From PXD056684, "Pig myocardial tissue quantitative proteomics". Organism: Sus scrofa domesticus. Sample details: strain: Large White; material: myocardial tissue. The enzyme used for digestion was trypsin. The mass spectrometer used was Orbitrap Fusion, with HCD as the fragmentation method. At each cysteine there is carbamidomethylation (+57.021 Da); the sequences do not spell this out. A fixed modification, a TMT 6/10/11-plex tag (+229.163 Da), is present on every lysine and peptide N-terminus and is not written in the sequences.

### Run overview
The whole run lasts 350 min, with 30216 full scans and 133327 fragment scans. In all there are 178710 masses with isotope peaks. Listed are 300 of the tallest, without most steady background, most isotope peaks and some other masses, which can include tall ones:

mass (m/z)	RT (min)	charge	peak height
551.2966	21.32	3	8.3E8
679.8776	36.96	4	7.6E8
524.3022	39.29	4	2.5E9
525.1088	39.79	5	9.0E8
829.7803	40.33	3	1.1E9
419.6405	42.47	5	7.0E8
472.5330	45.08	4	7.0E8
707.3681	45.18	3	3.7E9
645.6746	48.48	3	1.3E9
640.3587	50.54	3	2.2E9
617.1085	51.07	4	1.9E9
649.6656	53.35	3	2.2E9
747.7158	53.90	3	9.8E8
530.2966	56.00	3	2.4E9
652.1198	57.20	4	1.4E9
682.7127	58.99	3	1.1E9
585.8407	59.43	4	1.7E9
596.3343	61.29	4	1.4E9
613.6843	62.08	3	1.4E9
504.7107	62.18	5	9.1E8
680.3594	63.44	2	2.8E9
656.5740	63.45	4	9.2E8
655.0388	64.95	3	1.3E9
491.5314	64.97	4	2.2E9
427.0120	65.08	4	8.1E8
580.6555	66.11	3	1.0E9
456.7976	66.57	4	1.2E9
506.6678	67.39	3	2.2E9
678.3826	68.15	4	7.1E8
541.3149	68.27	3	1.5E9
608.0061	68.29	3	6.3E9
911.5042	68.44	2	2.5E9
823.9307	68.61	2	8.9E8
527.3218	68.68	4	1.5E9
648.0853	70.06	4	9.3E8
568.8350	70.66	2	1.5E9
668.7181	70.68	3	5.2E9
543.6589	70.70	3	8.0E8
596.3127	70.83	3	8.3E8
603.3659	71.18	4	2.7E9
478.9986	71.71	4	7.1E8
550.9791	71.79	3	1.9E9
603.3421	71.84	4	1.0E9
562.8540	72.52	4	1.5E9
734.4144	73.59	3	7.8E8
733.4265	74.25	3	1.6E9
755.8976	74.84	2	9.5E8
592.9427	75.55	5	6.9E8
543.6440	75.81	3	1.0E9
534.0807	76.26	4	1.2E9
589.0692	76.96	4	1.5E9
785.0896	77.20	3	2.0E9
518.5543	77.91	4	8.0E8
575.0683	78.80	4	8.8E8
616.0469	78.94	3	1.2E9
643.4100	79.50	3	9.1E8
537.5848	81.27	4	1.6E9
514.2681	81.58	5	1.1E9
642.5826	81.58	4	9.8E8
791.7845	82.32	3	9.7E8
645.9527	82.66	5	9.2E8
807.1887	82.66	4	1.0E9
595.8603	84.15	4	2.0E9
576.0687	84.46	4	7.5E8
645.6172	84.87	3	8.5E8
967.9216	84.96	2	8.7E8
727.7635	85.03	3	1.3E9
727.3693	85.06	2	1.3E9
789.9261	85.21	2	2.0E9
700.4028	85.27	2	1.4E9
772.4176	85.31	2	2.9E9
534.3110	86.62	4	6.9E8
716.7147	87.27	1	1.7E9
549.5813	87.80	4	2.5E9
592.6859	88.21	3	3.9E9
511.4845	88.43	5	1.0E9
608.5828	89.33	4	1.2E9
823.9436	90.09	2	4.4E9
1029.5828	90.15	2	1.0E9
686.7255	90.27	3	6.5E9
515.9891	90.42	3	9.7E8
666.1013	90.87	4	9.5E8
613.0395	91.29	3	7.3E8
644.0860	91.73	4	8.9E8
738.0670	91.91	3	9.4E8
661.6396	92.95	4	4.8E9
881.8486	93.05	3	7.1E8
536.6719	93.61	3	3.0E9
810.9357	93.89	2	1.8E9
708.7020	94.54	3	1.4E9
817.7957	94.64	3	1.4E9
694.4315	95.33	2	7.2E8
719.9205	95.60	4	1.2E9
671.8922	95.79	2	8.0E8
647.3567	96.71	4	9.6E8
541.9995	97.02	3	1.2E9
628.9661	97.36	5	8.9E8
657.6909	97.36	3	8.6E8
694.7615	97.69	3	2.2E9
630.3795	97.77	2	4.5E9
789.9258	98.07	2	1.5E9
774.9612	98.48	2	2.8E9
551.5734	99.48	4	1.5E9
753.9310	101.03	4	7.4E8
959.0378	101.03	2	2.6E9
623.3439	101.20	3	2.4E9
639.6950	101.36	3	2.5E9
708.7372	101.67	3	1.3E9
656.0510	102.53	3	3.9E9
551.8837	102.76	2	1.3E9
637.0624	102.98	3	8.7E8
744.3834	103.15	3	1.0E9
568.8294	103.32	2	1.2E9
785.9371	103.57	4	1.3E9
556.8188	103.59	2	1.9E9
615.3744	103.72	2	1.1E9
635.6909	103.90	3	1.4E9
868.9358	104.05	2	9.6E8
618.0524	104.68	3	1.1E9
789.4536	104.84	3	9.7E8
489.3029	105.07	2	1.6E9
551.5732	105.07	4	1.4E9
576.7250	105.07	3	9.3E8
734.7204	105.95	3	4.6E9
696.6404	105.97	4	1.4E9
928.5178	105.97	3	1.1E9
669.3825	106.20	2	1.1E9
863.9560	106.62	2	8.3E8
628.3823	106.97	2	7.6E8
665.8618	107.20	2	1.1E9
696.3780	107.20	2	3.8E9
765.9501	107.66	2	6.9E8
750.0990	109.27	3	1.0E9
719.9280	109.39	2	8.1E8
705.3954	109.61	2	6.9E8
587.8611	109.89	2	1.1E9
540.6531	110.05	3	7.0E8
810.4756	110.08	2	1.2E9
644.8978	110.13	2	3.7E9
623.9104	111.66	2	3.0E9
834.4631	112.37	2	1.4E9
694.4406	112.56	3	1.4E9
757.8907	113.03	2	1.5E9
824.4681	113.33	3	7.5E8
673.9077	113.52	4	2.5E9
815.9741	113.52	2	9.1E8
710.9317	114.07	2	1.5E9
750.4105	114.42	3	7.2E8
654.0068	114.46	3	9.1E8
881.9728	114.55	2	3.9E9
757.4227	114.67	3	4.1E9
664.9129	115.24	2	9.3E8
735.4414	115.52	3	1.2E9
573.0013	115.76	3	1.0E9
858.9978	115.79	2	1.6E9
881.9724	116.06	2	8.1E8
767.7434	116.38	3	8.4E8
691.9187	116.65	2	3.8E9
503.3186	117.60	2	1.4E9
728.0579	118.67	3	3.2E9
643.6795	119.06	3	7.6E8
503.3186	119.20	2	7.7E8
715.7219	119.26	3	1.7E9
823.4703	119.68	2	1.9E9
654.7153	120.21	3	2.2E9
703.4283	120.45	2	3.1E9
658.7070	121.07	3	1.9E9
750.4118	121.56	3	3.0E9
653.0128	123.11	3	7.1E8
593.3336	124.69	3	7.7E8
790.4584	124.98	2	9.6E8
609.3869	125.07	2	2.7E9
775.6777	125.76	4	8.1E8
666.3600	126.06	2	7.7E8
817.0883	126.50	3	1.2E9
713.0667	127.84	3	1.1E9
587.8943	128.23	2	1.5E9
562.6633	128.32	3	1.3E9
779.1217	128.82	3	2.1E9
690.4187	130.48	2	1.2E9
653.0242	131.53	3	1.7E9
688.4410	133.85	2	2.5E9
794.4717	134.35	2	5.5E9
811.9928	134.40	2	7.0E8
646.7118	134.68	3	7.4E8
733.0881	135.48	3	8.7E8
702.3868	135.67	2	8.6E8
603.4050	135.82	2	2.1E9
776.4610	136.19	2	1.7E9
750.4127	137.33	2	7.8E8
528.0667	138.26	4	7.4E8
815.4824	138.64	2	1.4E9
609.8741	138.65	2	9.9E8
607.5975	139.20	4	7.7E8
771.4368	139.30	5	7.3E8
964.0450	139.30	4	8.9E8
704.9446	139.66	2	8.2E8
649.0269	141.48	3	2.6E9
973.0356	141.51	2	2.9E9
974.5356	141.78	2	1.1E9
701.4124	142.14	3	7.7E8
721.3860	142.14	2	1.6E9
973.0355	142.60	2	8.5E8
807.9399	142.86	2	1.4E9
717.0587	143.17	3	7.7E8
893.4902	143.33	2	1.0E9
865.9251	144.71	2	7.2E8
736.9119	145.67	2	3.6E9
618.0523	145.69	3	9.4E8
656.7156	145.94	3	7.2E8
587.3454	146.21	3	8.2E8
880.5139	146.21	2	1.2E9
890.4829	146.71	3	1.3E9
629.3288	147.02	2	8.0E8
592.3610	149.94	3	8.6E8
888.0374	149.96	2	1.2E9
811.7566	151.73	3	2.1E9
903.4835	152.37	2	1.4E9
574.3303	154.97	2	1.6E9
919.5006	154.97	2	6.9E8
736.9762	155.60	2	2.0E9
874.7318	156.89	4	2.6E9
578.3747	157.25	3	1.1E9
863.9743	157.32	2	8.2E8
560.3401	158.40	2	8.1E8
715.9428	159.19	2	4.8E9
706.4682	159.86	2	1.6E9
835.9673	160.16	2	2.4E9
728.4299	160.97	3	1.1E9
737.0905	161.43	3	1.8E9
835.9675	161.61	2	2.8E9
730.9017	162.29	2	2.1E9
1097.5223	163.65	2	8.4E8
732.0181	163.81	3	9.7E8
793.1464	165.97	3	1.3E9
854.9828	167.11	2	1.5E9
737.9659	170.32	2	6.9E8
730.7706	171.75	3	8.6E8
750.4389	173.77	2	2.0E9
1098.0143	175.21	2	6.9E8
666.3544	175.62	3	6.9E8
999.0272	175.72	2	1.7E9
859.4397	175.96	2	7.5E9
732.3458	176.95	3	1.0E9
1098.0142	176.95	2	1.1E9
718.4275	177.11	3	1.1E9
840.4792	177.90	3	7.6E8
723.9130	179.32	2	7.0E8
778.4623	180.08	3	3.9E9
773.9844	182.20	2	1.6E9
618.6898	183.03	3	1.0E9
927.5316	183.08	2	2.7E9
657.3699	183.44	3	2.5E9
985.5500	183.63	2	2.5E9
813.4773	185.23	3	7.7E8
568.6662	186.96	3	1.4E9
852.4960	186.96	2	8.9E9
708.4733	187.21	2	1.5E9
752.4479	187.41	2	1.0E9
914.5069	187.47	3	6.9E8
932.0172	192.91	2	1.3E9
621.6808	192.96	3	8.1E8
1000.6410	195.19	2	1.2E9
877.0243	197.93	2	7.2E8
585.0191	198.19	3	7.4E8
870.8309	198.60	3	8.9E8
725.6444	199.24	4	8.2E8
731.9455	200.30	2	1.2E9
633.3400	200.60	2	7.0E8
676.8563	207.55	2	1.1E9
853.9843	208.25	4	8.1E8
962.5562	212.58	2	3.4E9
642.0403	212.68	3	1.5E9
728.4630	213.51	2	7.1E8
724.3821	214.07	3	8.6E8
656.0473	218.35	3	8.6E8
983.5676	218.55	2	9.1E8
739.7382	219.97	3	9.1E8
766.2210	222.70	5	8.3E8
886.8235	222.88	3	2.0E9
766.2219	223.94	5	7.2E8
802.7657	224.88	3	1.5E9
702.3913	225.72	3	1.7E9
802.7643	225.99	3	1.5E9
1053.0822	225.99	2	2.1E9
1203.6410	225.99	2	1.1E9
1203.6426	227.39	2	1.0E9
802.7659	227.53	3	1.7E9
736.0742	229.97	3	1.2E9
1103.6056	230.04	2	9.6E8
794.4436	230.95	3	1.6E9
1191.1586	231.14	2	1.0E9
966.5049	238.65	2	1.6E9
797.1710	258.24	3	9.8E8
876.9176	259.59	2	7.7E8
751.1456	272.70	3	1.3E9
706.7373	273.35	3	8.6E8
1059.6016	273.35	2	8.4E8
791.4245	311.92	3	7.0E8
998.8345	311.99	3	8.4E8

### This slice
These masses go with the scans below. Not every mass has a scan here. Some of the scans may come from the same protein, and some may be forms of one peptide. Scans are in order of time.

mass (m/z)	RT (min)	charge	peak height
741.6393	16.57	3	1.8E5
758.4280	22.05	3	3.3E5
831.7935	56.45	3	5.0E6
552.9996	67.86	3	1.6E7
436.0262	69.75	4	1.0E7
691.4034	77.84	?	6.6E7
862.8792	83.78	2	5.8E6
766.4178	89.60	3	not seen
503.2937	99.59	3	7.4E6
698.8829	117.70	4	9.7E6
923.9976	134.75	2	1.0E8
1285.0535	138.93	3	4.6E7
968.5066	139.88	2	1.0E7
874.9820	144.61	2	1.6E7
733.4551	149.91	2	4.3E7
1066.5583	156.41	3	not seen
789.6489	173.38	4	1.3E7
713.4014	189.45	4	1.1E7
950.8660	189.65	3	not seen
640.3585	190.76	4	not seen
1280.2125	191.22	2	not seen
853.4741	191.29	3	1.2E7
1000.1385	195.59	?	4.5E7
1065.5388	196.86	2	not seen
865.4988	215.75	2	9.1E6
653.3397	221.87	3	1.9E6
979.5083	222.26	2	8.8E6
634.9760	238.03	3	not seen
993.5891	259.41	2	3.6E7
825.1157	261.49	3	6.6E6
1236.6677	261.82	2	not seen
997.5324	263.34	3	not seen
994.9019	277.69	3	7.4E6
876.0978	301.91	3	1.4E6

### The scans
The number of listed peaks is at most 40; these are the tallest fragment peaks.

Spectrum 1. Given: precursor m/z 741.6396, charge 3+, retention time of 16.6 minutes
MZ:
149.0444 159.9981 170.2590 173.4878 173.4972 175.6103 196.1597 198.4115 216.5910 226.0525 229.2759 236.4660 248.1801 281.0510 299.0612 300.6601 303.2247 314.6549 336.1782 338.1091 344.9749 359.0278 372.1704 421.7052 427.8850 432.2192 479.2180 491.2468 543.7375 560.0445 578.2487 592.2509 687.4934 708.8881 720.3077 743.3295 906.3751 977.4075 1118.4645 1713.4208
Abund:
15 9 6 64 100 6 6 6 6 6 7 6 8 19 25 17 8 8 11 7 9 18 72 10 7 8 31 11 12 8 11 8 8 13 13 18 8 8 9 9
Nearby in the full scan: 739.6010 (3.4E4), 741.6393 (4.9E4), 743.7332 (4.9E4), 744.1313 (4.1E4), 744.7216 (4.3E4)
Shortlist:
  TCHDVDECADAGACGEAR (prob. 0.99)
Fragment assignments: 303.2247 (a1+); 314.6549 (b3++); 372.1704 (b4++); 421.7052 (b5++); 432.2192 (y4+); 479.2180 (b6++); 491.2468 (b2+); 543.7375 (b7++); 592.2509 (y5+); 720.3077 (y7+); 743.3295 (b4+); 906.3751 (y9+); 977.4075 (y10+)

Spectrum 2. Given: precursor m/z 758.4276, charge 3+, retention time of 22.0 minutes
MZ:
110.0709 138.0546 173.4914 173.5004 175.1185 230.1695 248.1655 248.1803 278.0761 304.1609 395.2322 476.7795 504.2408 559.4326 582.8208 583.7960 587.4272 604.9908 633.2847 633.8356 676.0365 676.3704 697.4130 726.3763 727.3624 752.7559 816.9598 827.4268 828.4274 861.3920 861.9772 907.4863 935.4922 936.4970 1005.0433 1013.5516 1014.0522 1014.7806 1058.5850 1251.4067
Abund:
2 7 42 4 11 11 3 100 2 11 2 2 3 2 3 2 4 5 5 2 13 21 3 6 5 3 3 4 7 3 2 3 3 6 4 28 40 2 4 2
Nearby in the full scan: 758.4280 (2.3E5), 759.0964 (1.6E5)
Shortlist: no confident match

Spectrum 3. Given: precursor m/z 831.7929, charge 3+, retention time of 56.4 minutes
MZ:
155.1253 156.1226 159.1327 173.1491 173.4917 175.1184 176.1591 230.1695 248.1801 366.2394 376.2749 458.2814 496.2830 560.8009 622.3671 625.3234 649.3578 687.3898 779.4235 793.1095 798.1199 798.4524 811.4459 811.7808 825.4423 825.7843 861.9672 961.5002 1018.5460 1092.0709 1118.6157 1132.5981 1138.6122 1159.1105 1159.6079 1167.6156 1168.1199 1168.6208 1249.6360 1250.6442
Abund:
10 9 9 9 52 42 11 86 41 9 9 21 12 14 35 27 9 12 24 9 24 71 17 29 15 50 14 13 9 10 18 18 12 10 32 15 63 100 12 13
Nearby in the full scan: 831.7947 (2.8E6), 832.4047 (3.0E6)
Shortlist: not identified

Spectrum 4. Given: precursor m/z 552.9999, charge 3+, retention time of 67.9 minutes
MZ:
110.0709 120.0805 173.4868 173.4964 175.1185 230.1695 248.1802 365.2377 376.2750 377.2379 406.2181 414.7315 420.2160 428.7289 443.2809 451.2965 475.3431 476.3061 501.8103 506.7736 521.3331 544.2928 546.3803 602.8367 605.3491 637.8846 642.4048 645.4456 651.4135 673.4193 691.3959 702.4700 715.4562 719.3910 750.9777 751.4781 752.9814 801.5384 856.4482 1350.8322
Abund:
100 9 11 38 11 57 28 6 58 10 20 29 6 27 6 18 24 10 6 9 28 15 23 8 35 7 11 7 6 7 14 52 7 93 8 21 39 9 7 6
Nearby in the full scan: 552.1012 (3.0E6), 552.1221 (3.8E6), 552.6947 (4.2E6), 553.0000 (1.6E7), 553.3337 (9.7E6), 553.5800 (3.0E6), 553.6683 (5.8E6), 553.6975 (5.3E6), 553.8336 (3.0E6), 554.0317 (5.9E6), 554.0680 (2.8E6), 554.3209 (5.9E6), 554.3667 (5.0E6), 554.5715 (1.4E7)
Shortlist:
  FVENHVGVAVK (prob. 0.99)
Fragment assignments: 110.0709 (imm. H); 120.0805 (imm. F); 230.1695 (cleaved tag); 376.2750 (y1+); 377.2379 (b1+); 420.2160 (b5-NH3++); 428.7289 (b5++); 475.3431 (y2+); 476.3061 (b2+); 506.7736 (b7++); 546.3803 (y3+); 605.3491 (b3+); 645.4456 (y4+); 691.3959 (a4+); 702.4700 (y5+); 719.3910 (b4+); 801.5384 (y6+); 856.4482 (b5+)

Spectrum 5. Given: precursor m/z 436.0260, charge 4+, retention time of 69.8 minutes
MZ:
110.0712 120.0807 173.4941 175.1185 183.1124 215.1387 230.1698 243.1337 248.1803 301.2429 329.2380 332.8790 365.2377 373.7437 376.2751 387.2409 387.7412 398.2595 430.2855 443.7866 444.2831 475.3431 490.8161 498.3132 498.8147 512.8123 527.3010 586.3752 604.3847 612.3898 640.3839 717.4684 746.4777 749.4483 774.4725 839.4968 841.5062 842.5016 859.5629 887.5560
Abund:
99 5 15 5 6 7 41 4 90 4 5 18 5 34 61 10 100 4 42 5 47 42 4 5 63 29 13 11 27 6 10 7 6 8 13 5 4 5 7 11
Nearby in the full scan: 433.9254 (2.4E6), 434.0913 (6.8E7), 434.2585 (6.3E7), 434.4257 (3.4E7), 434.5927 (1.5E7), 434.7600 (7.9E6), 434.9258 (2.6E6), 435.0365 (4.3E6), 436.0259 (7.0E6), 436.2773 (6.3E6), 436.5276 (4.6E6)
Shortlist: unidentified

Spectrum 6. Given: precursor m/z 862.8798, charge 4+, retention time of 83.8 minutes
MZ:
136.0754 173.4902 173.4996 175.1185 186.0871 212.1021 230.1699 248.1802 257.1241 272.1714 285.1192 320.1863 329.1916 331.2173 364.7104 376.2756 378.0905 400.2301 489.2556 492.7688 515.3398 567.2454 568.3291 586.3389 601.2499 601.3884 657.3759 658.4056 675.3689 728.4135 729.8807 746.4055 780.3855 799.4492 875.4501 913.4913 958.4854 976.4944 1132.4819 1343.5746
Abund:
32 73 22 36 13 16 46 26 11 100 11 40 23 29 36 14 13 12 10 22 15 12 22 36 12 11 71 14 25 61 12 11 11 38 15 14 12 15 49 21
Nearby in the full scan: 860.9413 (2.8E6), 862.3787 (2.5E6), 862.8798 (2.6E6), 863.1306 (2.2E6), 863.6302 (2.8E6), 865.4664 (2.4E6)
Shortlist:
  TPGTAAANAGGTGDDGACGCLPNPGTFEECHR with an M+1 precursor (prob. 0.90)
Fragment assignments: 175.1185 (y1+); 186.0871 (int(AGG)); 230.1699 (cleaved tag); 257.1241 (int(AAN)); 331.2173 (b1+); 378.0905 (int(CGC)); 568.3291 (b4-H2O+); 586.3389 (b4+); 601.2499 (y4+); 657.3759 (b5+); 728.4135 (b6+); 799.4492 (b7+); 913.4913 (b8+); 1132.4819 (y9+); 1343.5746 (y11+)

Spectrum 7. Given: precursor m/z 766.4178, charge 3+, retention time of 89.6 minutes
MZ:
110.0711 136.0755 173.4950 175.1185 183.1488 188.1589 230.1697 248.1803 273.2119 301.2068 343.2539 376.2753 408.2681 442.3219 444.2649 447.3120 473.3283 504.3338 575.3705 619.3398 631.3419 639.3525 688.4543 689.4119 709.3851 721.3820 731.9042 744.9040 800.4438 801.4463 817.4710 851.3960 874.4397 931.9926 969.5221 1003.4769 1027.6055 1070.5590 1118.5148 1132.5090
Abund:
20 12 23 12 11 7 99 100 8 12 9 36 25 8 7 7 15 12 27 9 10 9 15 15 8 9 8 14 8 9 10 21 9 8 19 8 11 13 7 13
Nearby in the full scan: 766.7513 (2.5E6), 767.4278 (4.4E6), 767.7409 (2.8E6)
Shortlist:
  ACAVENEELVQHLGAAK (prob. 0.98)
Fragment assignments: 110.0711 (imm. H); 230.1697 (cleaved tag); 273.2119 (a1+); 301.2068 (b1+); 376.2753 (y1+); 447.3120 (y2+); 575.3705 (y4+); 631.3419 (b4+); 688.4543 (y5+); 1003.4769 (b7+); 1132.5090 (b8+)

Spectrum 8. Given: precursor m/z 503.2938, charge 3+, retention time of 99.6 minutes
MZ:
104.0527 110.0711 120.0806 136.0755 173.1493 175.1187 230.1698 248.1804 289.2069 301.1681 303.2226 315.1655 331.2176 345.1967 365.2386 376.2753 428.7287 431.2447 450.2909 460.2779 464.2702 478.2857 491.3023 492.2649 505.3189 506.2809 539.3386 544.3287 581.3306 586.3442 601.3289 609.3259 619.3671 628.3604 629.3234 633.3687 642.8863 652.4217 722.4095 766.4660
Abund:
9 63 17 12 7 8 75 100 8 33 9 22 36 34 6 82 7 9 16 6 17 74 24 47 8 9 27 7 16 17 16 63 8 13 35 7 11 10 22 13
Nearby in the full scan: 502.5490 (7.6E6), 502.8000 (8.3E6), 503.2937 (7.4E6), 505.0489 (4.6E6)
Shortlist:
  DFHINLYK (prob. 0.99)
Fragment assignments: 110.0711 (imm. H); 120.0806 (imm. F); 136.0755 (imm. Y); 230.1698 (cleaved tag); 315.1655 (b3++); 345.1967 (b1+); 376.2753 (y1+); 428.7287 (b5++); 464.2702 (a2+); 492.2649 (b2+); 539.3386 (y2+); 601.3289 (a3+); 629.3234 (b3+); 652.4217 (y3+); 766.4660 (y4+)

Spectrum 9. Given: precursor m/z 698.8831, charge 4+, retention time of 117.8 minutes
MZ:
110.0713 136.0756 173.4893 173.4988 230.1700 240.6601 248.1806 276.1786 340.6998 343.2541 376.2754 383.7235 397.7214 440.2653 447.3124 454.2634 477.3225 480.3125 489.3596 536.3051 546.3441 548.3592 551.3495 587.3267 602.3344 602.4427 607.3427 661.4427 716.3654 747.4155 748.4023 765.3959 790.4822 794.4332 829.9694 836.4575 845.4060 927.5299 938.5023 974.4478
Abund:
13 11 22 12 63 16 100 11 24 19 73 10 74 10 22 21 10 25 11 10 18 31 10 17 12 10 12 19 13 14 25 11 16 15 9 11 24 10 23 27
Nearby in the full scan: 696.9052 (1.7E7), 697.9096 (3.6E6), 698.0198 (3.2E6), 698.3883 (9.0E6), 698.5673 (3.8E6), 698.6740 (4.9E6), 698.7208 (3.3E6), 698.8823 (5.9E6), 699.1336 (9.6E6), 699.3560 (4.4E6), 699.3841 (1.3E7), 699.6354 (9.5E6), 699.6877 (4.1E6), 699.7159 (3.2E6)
Shortlist: unknown

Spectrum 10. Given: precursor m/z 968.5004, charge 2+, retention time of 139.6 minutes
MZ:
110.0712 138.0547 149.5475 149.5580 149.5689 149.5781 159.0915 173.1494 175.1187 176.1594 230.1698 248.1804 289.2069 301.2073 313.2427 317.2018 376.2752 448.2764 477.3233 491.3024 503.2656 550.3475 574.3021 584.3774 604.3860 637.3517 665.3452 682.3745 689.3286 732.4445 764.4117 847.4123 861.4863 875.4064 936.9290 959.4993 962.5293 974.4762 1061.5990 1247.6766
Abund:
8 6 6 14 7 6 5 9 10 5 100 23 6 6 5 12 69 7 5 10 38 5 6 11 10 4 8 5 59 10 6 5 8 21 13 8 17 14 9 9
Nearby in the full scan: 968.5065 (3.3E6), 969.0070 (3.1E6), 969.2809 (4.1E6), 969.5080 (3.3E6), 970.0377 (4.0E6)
Shortlist:
  SADADWVTEQLDK (prob. 0.90)
Fragment assignments: 159.0915 (imm. W); 230.1698 (cleaved tag); 289.2069 (a1+); 317.2018 (b1+); 376.2752 (y1+); 491.3024 (y2+); 503.2656 (b3+); 574.3021 (b4+); 604.3860 (y3+); 689.3286 (b5+); 732.4445 (y4+); 847.4123 (a6+); 861.4863 (y5+); 875.4064 (b6+); 959.4993 (parent-H2O++); 962.5293 (y6+); 974.4762 (b7+); 1061.5990 (y7+); 1247.6766 (y8+)

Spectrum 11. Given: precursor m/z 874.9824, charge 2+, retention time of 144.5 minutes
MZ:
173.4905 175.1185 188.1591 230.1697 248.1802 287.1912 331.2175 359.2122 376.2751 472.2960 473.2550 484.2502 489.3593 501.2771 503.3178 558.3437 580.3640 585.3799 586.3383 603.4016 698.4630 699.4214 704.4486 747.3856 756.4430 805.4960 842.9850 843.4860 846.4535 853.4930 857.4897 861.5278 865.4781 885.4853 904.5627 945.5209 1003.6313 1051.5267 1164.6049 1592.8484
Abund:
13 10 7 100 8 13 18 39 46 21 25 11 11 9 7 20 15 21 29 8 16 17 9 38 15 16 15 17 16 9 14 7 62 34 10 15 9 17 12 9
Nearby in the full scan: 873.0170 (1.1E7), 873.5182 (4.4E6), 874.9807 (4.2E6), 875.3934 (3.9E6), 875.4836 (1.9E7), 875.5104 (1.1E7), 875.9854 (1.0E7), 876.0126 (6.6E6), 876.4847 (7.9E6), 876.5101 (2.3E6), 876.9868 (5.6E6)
Shortlist:
  ELLLYNCLPQTR (prob. 0.99)
Fragment assignments: 175.1185 (y1+); 230.1697 (cleaved tag); 331.2175 (a1+); 359.2122 (b1+); 472.2960 (b2+); 484.2502 (y4-NH3+); 501.2771 (y4+); 585.3799 (b3+); 698.4630 (b4+); 861.5278 (b5+)
Probable co-eluting peptide: GPFTDVVTTNLK (2+, m/z 875.51): 376.2751 (y1+); 489.3593 (y2+); 603.4016 (y3+); 704.4486 (y4+); 747.3856 (b5+); 805.4960 (y5+); 846.4535 (b6+); 904.5627 (y6+); 945.5209 (b7+); 1003.6313 (y7+)

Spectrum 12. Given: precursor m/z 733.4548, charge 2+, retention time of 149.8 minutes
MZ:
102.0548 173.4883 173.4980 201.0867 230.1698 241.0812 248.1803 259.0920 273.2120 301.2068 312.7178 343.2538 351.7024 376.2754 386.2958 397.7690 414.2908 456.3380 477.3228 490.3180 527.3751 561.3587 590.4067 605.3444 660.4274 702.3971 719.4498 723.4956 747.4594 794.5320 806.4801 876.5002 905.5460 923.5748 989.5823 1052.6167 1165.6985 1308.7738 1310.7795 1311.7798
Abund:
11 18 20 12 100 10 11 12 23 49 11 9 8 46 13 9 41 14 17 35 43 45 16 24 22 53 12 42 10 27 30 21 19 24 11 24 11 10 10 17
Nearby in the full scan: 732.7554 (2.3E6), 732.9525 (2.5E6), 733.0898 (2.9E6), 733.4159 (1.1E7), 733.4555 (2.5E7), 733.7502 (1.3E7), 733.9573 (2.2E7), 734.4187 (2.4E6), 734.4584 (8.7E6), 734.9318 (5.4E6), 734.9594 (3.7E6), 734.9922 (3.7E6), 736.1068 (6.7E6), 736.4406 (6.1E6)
Shortlist:
  ALFVSELTK (prob. 0.99)
Fragment assignments: 102.0548 (imm. E); 230.1698 (cleaved tag); 273.2120 (a1+); 301.2068 (b1+); 376.2754 (y1+); 386.2958 (a2+); 414.2908 (b2+); 477.3228 (y2+); 561.3587 (b3+); 590.4067 (y3+); 660.4274 (b4+); 719.4498 (y4+); 747.4594 (b5+); 806.4801 (y5+); 876.5002 (b6+); 905.5460 (y6+); 989.5823 (b7+); 1052.6167 (y7+); 1165.6985 (y8+)

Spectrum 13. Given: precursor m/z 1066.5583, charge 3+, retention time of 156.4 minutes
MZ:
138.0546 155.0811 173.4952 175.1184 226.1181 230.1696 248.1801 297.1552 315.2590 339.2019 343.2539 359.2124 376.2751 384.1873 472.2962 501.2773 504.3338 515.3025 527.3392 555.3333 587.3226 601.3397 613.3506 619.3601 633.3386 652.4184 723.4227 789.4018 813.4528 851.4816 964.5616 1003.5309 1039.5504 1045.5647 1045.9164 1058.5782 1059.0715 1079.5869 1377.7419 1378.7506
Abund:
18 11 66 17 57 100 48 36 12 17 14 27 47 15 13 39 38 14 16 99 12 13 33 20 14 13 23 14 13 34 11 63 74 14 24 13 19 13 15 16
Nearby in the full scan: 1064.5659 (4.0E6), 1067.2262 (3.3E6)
Shortlist:
  EPVPAQLN(deam)GATEPGAASPQLPEAQLPQTR (prob. 0.90)
Fragment assignments: 175.1184 (y1+); 226.1181 (int(PGA)); 230.1696 (cleaved tag); 297.1552 (int(PAQ)); 339.2019 (int(PQL)); 359.2124 (b1+); 384.1873 (int(ASPQ)); 501.2773 (y4+); 527.3392 (a3+); 555.3333 (b3+); 723.4227 (b5+); 813.4528 (y7+); 851.4816 (b6+); 964.5616 (b7+); 1039.5504 (y9+); 1079.5869 (b8+); 1377.7419 (y12+); 1378.7506 (y12+ isotope)

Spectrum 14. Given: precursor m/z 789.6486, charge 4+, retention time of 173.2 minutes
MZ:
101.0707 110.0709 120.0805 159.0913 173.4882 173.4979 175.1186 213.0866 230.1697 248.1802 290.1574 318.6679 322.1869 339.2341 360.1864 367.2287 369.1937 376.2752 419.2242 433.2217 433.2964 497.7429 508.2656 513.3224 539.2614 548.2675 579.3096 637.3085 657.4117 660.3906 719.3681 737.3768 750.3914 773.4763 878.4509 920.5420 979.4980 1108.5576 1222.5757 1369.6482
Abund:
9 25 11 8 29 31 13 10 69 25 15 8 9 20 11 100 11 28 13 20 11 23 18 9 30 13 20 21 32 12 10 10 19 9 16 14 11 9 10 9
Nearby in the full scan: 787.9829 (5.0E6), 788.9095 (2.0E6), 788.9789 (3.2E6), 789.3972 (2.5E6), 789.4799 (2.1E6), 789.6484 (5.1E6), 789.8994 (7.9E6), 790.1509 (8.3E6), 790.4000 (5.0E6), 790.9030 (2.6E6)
Shortlist:
  HPNGTQETILLNHTFNETQIEWFR with an M+1 precursor (prob. 0.90)
Fragment assignments: 101.0707 (imm. Q); 110.0709 (imm. H); 120.0805 (imm. F); 159.0913 (imm. W); 175.1186 (y1+); 230.1697 (cleaved tag); 322.1869 (y2+); 339.2341 (a1+); 360.1864 (b5-NH3++); 367.2287 (b1+); 508.2656 (y3+); 539.2614 (b8-NH3++); 637.3085 (y4+); 719.3681 (b5-NH3+); 750.3914 (y5+); 878.4509 (y6+); 979.4980 (y7+); 1222.5757 (y9+); 1369.6482 (y10+)

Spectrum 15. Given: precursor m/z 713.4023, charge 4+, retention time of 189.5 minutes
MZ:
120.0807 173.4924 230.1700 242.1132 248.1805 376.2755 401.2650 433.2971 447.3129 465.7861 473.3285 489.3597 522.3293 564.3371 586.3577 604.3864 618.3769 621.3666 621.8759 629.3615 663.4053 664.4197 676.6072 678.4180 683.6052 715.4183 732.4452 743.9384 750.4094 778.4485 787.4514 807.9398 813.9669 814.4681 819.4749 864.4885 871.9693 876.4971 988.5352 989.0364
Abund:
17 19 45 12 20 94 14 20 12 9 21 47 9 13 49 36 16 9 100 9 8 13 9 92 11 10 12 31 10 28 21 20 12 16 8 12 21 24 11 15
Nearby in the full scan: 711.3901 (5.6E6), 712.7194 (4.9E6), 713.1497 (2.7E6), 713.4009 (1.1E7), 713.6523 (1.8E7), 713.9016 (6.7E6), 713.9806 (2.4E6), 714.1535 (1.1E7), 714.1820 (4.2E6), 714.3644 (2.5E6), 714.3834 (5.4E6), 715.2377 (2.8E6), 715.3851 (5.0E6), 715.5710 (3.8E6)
Shortlist:
  VKDELQALMSATGTAGSQDIK (prob. 0.99)
Fragment assignments: 230.1700 (cleaved tag); 376.2755 (y1+); 401.2650 (b3++); 465.7861 (b4++); 489.3597 (y2+); 522.3293 (b5++); 586.3577 (b6++); 604.3864 (y3+); 621.8759 (b7++); 678.4180 (b8++); 715.4183 (y4-NH3+); 732.4452 (y4+); 743.9384 (b9++); 778.4485 (b10-H2O++); 787.4514 (b10++); 813.9669 (b11-H2O++); 814.4681 (b11-H2O++ isotope); 819.4749 (y5+); 864.4885 (b12-H2O++); 876.4971 (y6+)

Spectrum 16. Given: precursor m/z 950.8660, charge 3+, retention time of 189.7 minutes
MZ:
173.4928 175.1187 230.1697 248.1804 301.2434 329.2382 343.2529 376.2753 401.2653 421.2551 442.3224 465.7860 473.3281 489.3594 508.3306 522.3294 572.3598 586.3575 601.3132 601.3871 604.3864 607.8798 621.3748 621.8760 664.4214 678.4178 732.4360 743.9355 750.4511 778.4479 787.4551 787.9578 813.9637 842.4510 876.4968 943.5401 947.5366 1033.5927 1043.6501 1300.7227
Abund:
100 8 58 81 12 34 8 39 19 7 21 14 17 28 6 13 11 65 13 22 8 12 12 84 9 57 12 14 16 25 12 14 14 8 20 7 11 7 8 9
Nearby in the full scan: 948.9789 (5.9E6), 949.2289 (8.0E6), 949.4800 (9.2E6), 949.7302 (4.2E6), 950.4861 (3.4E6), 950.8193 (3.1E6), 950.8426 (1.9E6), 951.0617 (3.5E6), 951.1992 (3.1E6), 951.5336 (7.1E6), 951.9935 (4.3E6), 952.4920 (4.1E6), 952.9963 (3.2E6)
Same neutral mass as scan 15, in a different charge state and at about the same time. Recurring here: that scan's b7++, b8++, b9++, b10++, y1+, y2+, y3+ and y6+.
Shortlist:
  VKDELQALMSATGTAGSQDIK (prob. 0.99)
Fragment assignments: 230.1697 (cleaved tag); 301.2434 (a1+); 329.2382 (b1+); 376.2753 (y1+); 401.2653 (b3++); 465.7860 (b4++); 489.3594 (y2+); 522.3294 (b5++); 586.3575 (b6++); 604.3864 (y3+); 621.8760 (b7++); 678.4178 (b8++); 743.9355 (b9++); 778.4479 (b10-H2O++); 787.4551 (b10++); 787.9578 (b10++ isotope); 813.9637 (b11-H2O++); 876.4968 (y6+); 947.5366 (y7+); 1043.6501 (b5+)

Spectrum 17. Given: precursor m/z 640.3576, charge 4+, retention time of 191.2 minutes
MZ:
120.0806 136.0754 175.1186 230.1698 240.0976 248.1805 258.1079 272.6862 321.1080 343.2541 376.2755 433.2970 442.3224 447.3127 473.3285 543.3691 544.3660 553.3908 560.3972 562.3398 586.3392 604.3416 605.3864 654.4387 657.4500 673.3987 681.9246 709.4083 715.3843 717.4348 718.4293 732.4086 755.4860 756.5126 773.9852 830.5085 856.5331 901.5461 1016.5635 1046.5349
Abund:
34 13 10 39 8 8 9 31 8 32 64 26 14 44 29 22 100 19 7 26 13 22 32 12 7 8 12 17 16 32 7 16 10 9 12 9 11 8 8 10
Shortlist:
  LPLTTTCQQQMQELLPAK (prob. 0.99)
Fragment assignments: 230.1698 (cleaved tag); 240.0976 (int(QE-H2O)); 258.1079 (int(QE)); 272.6862 (y3++); 343.2541 (b1+); 376.2755 (y1+); 447.3127 (y2+); 544.3660 (y3+); 553.3908 (b3+); 654.4387 (b4+); 657.4500 (y4+); 755.4860 (b5+); 856.5331 (b6+); 1016.5635 (b7+)

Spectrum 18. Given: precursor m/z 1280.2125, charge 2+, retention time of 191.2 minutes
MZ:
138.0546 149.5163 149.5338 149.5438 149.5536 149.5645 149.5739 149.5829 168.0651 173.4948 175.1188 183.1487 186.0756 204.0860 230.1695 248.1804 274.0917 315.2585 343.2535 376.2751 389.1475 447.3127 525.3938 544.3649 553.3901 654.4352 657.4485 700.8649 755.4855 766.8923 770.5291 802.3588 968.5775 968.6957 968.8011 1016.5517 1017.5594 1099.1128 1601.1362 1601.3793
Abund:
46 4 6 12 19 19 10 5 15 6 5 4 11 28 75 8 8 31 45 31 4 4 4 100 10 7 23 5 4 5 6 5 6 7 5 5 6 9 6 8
Shortlist:
  LPLTTTCQQQMQELLPAK with an M+1 precursor (prob. 0.98)
Fragment assignments: 230.1695 (cleaved tag); 315.2585 (a1+); 343.2535 (b1+); 376.2751 (y1+); 389.1475 (int(MQE)); 447.3127 (y2+); 525.3938 (a3+); 544.3649 (y3+); 553.3901 (b3+); 654.4352 (b4+); 657.4485 (y4+); 755.4855 (b5+); 770.5291 (y5+)

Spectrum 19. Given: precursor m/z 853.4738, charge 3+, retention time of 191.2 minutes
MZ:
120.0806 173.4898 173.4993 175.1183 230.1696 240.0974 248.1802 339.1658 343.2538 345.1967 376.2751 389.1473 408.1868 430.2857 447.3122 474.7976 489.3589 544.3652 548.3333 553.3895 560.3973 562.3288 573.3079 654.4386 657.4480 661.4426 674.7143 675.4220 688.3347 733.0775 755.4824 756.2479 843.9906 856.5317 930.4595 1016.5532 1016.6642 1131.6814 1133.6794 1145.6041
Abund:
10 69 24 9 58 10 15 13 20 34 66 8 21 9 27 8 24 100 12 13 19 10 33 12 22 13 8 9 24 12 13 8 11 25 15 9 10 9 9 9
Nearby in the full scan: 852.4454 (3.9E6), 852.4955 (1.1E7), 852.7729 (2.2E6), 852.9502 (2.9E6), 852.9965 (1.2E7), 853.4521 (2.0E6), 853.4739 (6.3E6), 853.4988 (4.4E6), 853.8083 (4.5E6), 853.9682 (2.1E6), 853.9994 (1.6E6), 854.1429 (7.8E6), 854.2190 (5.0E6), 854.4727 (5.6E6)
Same neutral mass as scan 17, at another charge and at about the same time. Recurring here: that scan's b4+, b5+, b6+, b7+, y1+, y2+, y3+ and y4+.
Shortlist:
  LPLTTTCQQQMQELLPAK (prob. 0.99)
Fragment assignments: 230.1696 (cleaved tag); 343.2538 (b1+); 376.2751 (y1+); 389.1473 (int(MQE)); 430.2857 (y2-NH3+); 447.3122 (y2+); 544.3652 (y3+); 553.3895 (b3+); 654.4386 (b4+); 657.4480 (y4+); 755.4824 (b5+); 856.5317 (b6+); 1016.5532 (b7+)
Probable co-eluting peptide: DIDDLELTLAK (2+, m/z 852.49): 560.3973 (y3+); 573.3079 (b3+); 661.4426 (y4+); 688.3347 (b4+); 930.4595 (b6+); 1131.6814 (y8+)

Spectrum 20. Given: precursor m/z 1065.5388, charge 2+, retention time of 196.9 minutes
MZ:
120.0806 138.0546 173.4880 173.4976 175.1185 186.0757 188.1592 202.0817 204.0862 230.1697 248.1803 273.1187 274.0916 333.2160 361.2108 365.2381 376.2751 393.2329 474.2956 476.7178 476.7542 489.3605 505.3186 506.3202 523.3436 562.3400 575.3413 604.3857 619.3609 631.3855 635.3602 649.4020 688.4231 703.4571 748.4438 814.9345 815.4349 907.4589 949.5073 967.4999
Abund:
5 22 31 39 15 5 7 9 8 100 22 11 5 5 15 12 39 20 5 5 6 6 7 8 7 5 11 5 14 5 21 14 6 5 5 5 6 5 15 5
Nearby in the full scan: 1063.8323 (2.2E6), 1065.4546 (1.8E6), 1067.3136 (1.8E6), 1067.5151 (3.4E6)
Shortlist:
  YLEICSADGQDTLFLR (prob. 0.90)
Fragment assignments: 120.0806 (imm. F); 175.1185 (y1+); 230.1697 (cleaved tag); 365.2381 (a1+); 393.2329 (b1+); 506.3202 (b2+); 631.3855 (y5-H2O+); 635.3602 (b3+); 649.4020 (y5+); 748.4438 (b4+); 949.5073 (y8+)

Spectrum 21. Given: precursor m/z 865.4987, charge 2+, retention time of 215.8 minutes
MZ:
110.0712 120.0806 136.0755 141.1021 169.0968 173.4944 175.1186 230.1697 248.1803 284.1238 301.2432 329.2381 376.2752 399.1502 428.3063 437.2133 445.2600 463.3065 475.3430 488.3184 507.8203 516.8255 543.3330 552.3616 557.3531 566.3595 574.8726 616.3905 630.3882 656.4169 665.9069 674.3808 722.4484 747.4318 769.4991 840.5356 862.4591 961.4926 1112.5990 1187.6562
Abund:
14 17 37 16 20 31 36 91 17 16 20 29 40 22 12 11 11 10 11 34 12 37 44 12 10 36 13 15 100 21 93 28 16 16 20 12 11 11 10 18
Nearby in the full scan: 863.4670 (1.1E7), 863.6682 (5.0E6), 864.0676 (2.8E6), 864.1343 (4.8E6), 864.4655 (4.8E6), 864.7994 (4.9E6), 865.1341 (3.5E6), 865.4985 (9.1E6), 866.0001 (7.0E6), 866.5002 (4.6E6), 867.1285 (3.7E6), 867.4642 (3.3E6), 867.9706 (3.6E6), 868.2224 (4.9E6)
Shortlist:
  VVDLLATDADIISR (prob. 0.99)
Fragment assignments: 175.1186 (y1+); 230.1697 (cleaved tag); 301.2432 (a1+); 329.2381 (b1+); 428.3063 (b2+); 488.3184 (y4+); 543.3330 (b3+); 656.4169 (b4+); 674.3808 (y6+); 769.4991 (b5+); 840.5356 (b6+); 961.4926 (y9+); 1187.6562 (y11+)

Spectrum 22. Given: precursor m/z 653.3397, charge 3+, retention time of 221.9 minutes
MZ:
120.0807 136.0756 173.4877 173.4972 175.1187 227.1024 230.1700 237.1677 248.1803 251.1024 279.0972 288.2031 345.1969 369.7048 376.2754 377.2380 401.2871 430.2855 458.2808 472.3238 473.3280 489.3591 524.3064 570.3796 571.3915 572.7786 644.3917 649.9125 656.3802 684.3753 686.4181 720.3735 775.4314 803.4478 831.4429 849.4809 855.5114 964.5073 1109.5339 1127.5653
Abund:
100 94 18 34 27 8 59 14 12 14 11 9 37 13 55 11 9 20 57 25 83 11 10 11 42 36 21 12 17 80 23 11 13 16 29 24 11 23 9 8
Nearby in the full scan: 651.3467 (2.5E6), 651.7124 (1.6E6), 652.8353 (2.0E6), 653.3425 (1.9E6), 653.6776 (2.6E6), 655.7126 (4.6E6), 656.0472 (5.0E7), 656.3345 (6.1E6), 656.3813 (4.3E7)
Shortlist:
  DIPEFYDYDVALIR (prob. 0.99)
Fragment assignments: 120.0807 (imm. F); 136.0756 (imm. Y); 175.1187 (y1+); 227.1024 (int(PE)); 230.1700 (cleaved tag); 251.1024 (int(YD-CO)); 279.0972 (int(YD)); 288.2031 (y2+); 345.1969 (b1+); 401.2871 (y3+); 430.2855 (a2+); 458.2808 (b2+); 472.3238 (y4+); 571.3915 (y5+); 656.3802 (a4+); 684.3753 (b4+); 686.4181 (y6+); 803.4478 (a5+); 831.4429 (b5+); 849.4809 (y7+); 964.5073 (y8+); 1109.5339 (b7+); 1127.5653 (y9+)

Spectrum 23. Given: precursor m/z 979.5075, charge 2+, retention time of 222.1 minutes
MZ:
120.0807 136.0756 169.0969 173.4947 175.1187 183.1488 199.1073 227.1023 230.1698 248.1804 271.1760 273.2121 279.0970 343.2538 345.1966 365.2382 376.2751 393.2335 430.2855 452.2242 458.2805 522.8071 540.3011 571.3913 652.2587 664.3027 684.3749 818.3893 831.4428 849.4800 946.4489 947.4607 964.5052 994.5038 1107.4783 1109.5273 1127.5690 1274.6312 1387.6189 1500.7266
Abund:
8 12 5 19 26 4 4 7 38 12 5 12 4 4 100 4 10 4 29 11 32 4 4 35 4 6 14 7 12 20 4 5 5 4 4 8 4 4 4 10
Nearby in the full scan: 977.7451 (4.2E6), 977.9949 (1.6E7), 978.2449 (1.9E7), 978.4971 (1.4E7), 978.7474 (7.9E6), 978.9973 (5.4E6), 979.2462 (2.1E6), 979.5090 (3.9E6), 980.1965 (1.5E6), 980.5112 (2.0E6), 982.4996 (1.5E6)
Same neutral mass as scan 22, in a different charge state and at about the same time. The peaks in common include scan 22's b4+, b5+, b7+, y1+, y5+, y7+, y8+ and y9+.
Shortlist:
  DIPEFYDYDVALIR (prob. 0.99)
Fragment assignments: 120.0807 (imm. F); 136.0756 (imm. Y); 175.1187 (y1+); 199.1073 (int(PE-CO)); 227.1023 (int(PE)); 230.1698 (cleaved tag); 271.1760 (y2-NH3+); 279.0970 (int(YD)); 345.1966 (b1+); 430.2855 (a2+); 458.2805 (b2+); 571.3913 (y5+); 652.2587 (int(PEFYD)); 684.3749 (b4+); 831.4428 (b5+); 849.4800 (y7+); 964.5052 (y8+); 994.5038 (b6+); 1109.5273 (b7+); 1127.5690 (y9+); 1274.6312 (y10+); 1387.6189 (b9+); 1500.7266 (y12+)

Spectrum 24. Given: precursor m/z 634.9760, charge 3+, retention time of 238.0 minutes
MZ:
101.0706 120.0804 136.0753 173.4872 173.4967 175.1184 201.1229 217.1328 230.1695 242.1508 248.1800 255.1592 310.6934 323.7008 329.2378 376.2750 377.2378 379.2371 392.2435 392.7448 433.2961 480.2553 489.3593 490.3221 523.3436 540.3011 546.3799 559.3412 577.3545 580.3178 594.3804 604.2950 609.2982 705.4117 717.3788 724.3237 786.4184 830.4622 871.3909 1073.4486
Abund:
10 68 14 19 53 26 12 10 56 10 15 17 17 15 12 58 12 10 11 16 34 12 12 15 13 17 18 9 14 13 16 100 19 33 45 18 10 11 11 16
Shortlist:
  VCDLLSDFDEFSAR (prob. 0.99)
Fragment assignments: 120.0804 (imm. F); 175.1184 (y1+); 230.1695 (cleaved tag); 329.2378 (b1+); 480.2553 (y4+); 604.2950 (b3+); 609.2982 (y5+); 717.3788 (b4+); 724.3237 (y6+); 830.4622 (b5+); 871.3909 (y7+); 1073.4486 (y9+)

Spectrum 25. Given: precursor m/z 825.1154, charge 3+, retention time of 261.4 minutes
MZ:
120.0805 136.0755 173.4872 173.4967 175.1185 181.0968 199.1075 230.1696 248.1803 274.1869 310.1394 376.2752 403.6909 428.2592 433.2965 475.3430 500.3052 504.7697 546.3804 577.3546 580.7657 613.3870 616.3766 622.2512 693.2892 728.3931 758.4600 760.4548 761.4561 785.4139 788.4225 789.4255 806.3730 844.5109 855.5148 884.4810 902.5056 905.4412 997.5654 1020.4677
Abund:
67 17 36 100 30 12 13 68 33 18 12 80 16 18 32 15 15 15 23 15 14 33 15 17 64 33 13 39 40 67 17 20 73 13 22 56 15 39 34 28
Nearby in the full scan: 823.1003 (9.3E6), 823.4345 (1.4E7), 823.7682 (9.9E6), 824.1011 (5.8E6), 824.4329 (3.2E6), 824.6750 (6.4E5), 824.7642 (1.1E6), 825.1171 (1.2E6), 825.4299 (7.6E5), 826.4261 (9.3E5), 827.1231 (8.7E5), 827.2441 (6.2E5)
Shortlist:
  VGVGAFPTEQINEIGDLLQSR with an M+1 precursor (prob. 0.80)
Fragment assignments: 120.0805 (imm. F); 175.1185 (y1+); 230.1696 (cleaved tag); 613.3870 (b5+); 616.3766 (y5+); 760.4548 (b6+); 761.4561 (b6+ isotope); 788.4225 (y7+); 789.4255 (y7+ isotope); 884.4810 (y8-NH3+)

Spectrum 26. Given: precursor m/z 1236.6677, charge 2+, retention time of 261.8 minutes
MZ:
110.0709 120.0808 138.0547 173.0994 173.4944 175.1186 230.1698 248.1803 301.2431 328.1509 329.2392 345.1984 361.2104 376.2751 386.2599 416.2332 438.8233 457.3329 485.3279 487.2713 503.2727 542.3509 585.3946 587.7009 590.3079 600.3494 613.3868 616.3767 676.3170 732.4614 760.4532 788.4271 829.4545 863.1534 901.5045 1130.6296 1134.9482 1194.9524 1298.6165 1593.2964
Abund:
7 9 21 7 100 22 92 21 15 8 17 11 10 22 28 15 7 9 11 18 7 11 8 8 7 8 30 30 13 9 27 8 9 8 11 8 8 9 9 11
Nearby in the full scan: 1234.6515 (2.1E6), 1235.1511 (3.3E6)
Shortlist:
  VGVGAFPTEQINEIGDLLQSR (prob. 0.99)
Fragment assignments: 120.0808 (imm. F); 175.1186 (y1+); 230.1698 (cleaved tag); 301.2431 (a1+); 328.1509 (int(PTE)); 329.2392 (b1+); 386.2599 (b2+); 457.3329 (a3+); 485.3279 (b3+); 542.3509 (b4+); 585.3946 (a5+); 613.3868 (b5+); 616.3767 (y5+); 732.4614 (a6+); 760.4532 (b6+); 788.4271 (y7+); 901.5045 (y8+)

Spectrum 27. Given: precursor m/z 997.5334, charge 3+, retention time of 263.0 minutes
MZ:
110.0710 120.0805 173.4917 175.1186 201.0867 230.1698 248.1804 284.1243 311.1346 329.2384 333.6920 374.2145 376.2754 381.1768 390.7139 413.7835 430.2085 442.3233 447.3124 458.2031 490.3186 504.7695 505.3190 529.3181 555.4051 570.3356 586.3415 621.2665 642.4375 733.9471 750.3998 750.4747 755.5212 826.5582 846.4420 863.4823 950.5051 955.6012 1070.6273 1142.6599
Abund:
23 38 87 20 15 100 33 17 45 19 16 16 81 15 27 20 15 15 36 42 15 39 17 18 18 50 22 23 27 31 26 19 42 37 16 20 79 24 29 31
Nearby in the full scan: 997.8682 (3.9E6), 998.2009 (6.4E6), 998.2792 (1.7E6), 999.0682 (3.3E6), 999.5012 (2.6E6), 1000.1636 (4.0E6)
Shortlist:
  VLLSLAEDTLTVSPADGEPGPEPVAQR (prob. 0.90)
Fragment assignments: 175.1186 (y1+); 230.1698 (cleaved tag); 284.1243 (int(PAD)); 329.2384 (b1+); 374.2145 (y3+); 381.1768 (int(EPGP)); 442.3233 (b2+); 555.4051 (b3+); 570.3356 (y5+); 642.4375 (b4+); 755.5212 (b5+); 826.5582 (b6+); 950.5051 (y9+); 955.6012 (b7+); 1070.6273 (b8+)

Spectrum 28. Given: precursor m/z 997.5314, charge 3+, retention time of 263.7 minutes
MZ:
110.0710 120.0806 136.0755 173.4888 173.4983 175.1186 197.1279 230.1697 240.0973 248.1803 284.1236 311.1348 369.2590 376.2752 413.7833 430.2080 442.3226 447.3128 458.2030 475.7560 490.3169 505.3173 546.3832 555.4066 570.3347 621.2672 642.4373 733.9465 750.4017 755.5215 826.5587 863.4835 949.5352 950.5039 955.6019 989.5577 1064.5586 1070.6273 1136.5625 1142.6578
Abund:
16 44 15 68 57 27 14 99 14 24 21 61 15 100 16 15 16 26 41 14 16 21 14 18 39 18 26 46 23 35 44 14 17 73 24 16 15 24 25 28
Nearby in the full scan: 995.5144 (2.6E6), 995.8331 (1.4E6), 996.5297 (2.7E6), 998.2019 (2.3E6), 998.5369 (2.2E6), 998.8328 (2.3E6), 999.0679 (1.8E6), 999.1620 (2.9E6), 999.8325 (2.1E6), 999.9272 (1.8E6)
The same precursor as scan 27. Shared peaks include scan 27's b4+, b5+, b6+, b7+, b8+, y1+, y5+ and y9+.
Shortlist:
  VLLSLAEDTLTVSPADGEPGPEPVAQR (prob. 0.90)
Fragment assignments: 175.1186 (y1+); 230.1697 (cleaved tag); 284.1236 (int(PAD)); 442.3226 (b2+); 475.7560 (y9++); 555.4066 (b3+); 570.3347 (y5+); 642.4373 (b4+); 755.5215 (b5+); 826.5587 (b6+); 950.5039 (y9+); 955.6019 (b7+); 1070.6273 (b8+); 1136.5625 (y11+)

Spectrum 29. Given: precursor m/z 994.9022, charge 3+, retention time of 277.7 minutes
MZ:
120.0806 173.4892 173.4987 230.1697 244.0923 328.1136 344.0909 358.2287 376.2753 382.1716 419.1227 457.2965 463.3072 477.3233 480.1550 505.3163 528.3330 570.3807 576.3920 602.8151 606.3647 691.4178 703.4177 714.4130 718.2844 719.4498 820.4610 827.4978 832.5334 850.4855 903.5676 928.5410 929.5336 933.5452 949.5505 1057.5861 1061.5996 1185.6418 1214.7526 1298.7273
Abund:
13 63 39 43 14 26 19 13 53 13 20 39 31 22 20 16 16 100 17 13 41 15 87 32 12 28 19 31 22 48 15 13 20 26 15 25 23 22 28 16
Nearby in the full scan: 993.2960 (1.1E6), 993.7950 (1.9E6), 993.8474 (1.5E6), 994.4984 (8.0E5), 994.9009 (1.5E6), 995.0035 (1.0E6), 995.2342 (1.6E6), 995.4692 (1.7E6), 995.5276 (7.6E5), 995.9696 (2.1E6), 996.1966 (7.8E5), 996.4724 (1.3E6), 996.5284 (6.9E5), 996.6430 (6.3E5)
Shortlist:
  QIGWLTEQLPSGGTAPTLALLTEK (prob. 0.99)
Fragment assignments: 230.1697 (cleaved tag); 358.2287 (b1+); 376.2753 (y1+); 505.3163 (y2+); 528.3330 (b3+); 606.3647 (y3+); 714.4130 (b4+); 719.4498 (y4+); 827.4978 (b5+); 832.5334 (y5+); 903.5676 (y6+); 928.5410 (b6+); 1057.5861 (b7+); 1185.6418 (b8+); 1214.7526 (y9+); 1298.7273 (b9+)

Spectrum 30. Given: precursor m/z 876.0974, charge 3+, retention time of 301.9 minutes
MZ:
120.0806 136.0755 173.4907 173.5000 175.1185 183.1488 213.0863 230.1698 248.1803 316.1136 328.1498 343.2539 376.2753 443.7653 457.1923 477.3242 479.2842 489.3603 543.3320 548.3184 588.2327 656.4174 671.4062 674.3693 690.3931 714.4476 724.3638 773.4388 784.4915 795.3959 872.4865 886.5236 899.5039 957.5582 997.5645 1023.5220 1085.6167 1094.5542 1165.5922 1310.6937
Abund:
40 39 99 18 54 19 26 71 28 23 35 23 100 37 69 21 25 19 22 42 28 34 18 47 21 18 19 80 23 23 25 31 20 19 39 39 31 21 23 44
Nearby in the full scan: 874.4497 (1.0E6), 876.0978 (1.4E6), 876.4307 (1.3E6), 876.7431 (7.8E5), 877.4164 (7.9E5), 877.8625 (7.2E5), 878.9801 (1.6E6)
Shortlist:
  LEAITDEENDMLDLAYGLTDR (prob. 0.90)
Fragment assignments: 136.0755 (imm. Y); 175.1185 (y1+); 230.1698 (cleaved tag); 343.2539 (b1+); 543.3320 (b3+); 656.4174 (b4+); 724.3638 (y6+); 795.3959 (y7+); 872.4865 (b6+); 1023.5220 (y9+)

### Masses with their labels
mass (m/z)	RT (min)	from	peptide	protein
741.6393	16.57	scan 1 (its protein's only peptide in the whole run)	TCHDVDECADAGACGEAR	GAS6 (rests on one peptide)
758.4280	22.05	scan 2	unknown	-
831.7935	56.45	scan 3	unknown	-
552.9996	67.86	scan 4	FVENHVGVAVK	ADSS1
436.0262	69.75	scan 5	unknown	-
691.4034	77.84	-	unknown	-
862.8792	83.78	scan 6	TPGTAAANAGGTGDDGACGCLPNPGTFEECHR with an M+1 precursor	TOMM40
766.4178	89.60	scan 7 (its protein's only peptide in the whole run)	ACAVENEELVQHLGAAK	TRAK1 (rests on one peptide)
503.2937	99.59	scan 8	DFHINLYK	CFB
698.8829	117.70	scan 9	unknown	-
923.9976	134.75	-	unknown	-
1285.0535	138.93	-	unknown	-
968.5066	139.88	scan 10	SADADWVTEQLDK	CFB
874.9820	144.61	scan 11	ELLLYNCLPQTR	SNTA1
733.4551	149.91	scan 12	ALFVSELTK	CFB
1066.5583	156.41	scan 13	EPVPAQLN(deam)GATEPGAASPQLPEAQLPQTR	SNTA1
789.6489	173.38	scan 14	HPNGTQETILLNHTFNETQIEWFR with an M+1 precursor	ACO2
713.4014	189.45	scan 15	VKDELQALMSATGTAGSQDIK	SNTA1
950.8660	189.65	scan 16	VKDELQALMSATGTAGSQDIK	SNTA1
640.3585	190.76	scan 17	LPLTTTCQQQMQELLPAK	CFB
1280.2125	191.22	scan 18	LPLTTTCQQQMQELLPAK with an M+1 precursor	CFB
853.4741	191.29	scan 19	LPLTTTCQQQMQELLPAK	CFB
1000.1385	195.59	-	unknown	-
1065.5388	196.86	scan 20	YLEICSADGQDTLFLR	SNTA1
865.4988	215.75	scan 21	VVDLLATDADIISR	ADSS1
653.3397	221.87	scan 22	DIPEFYDYDVALIR	CFB
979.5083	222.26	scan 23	DIPEFYDYDVALIR	CFB
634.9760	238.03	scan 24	VCDLLSDFDEFSAR	ADSS1
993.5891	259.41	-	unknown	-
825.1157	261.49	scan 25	VGVGAFPTEQINEIGDLLQSR with an M+1 precursor (uncertain)	a variant or close relative of ADSS1, if the peptide is right
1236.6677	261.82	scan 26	VGVGAFPTEQINEIGDLLQSR	a variant or close relative of ADSS1
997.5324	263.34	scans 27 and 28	VLLSLAEDTLTVSPADGEPGPEPVAQR	SNTA1
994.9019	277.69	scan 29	QIGWLTEQLPSGGTAPTLALLTEK	SNTA1
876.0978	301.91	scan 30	LEAITDEENDMLDLAYGLTDR	FDX1

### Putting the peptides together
- Scans 4, 21, 24 and 26: 4 peptides of Adenylosuccinate synthetase isozyme 1 (ADSS1, A4Z6H0) or of its close relatives. Scan 25 may belong here too.
- Scans 8, 10, 12, 17, 18, 19, 22 and 23: 5 peptides of Complement factor B (CFB, Q03710). These scans cover residues 329-341, 568-581, 609-626, 630-638 and 741-748 of its 765 residues.
- Scans 11, 13, 15, 16, 20, 27, 28 and 29: 6 peptides of Alpha-1-syntrophin (SNTA1, A0A8D1HFF0). These scans cover residues 31-86, 235-250 and 275-331 of its 1071 residues.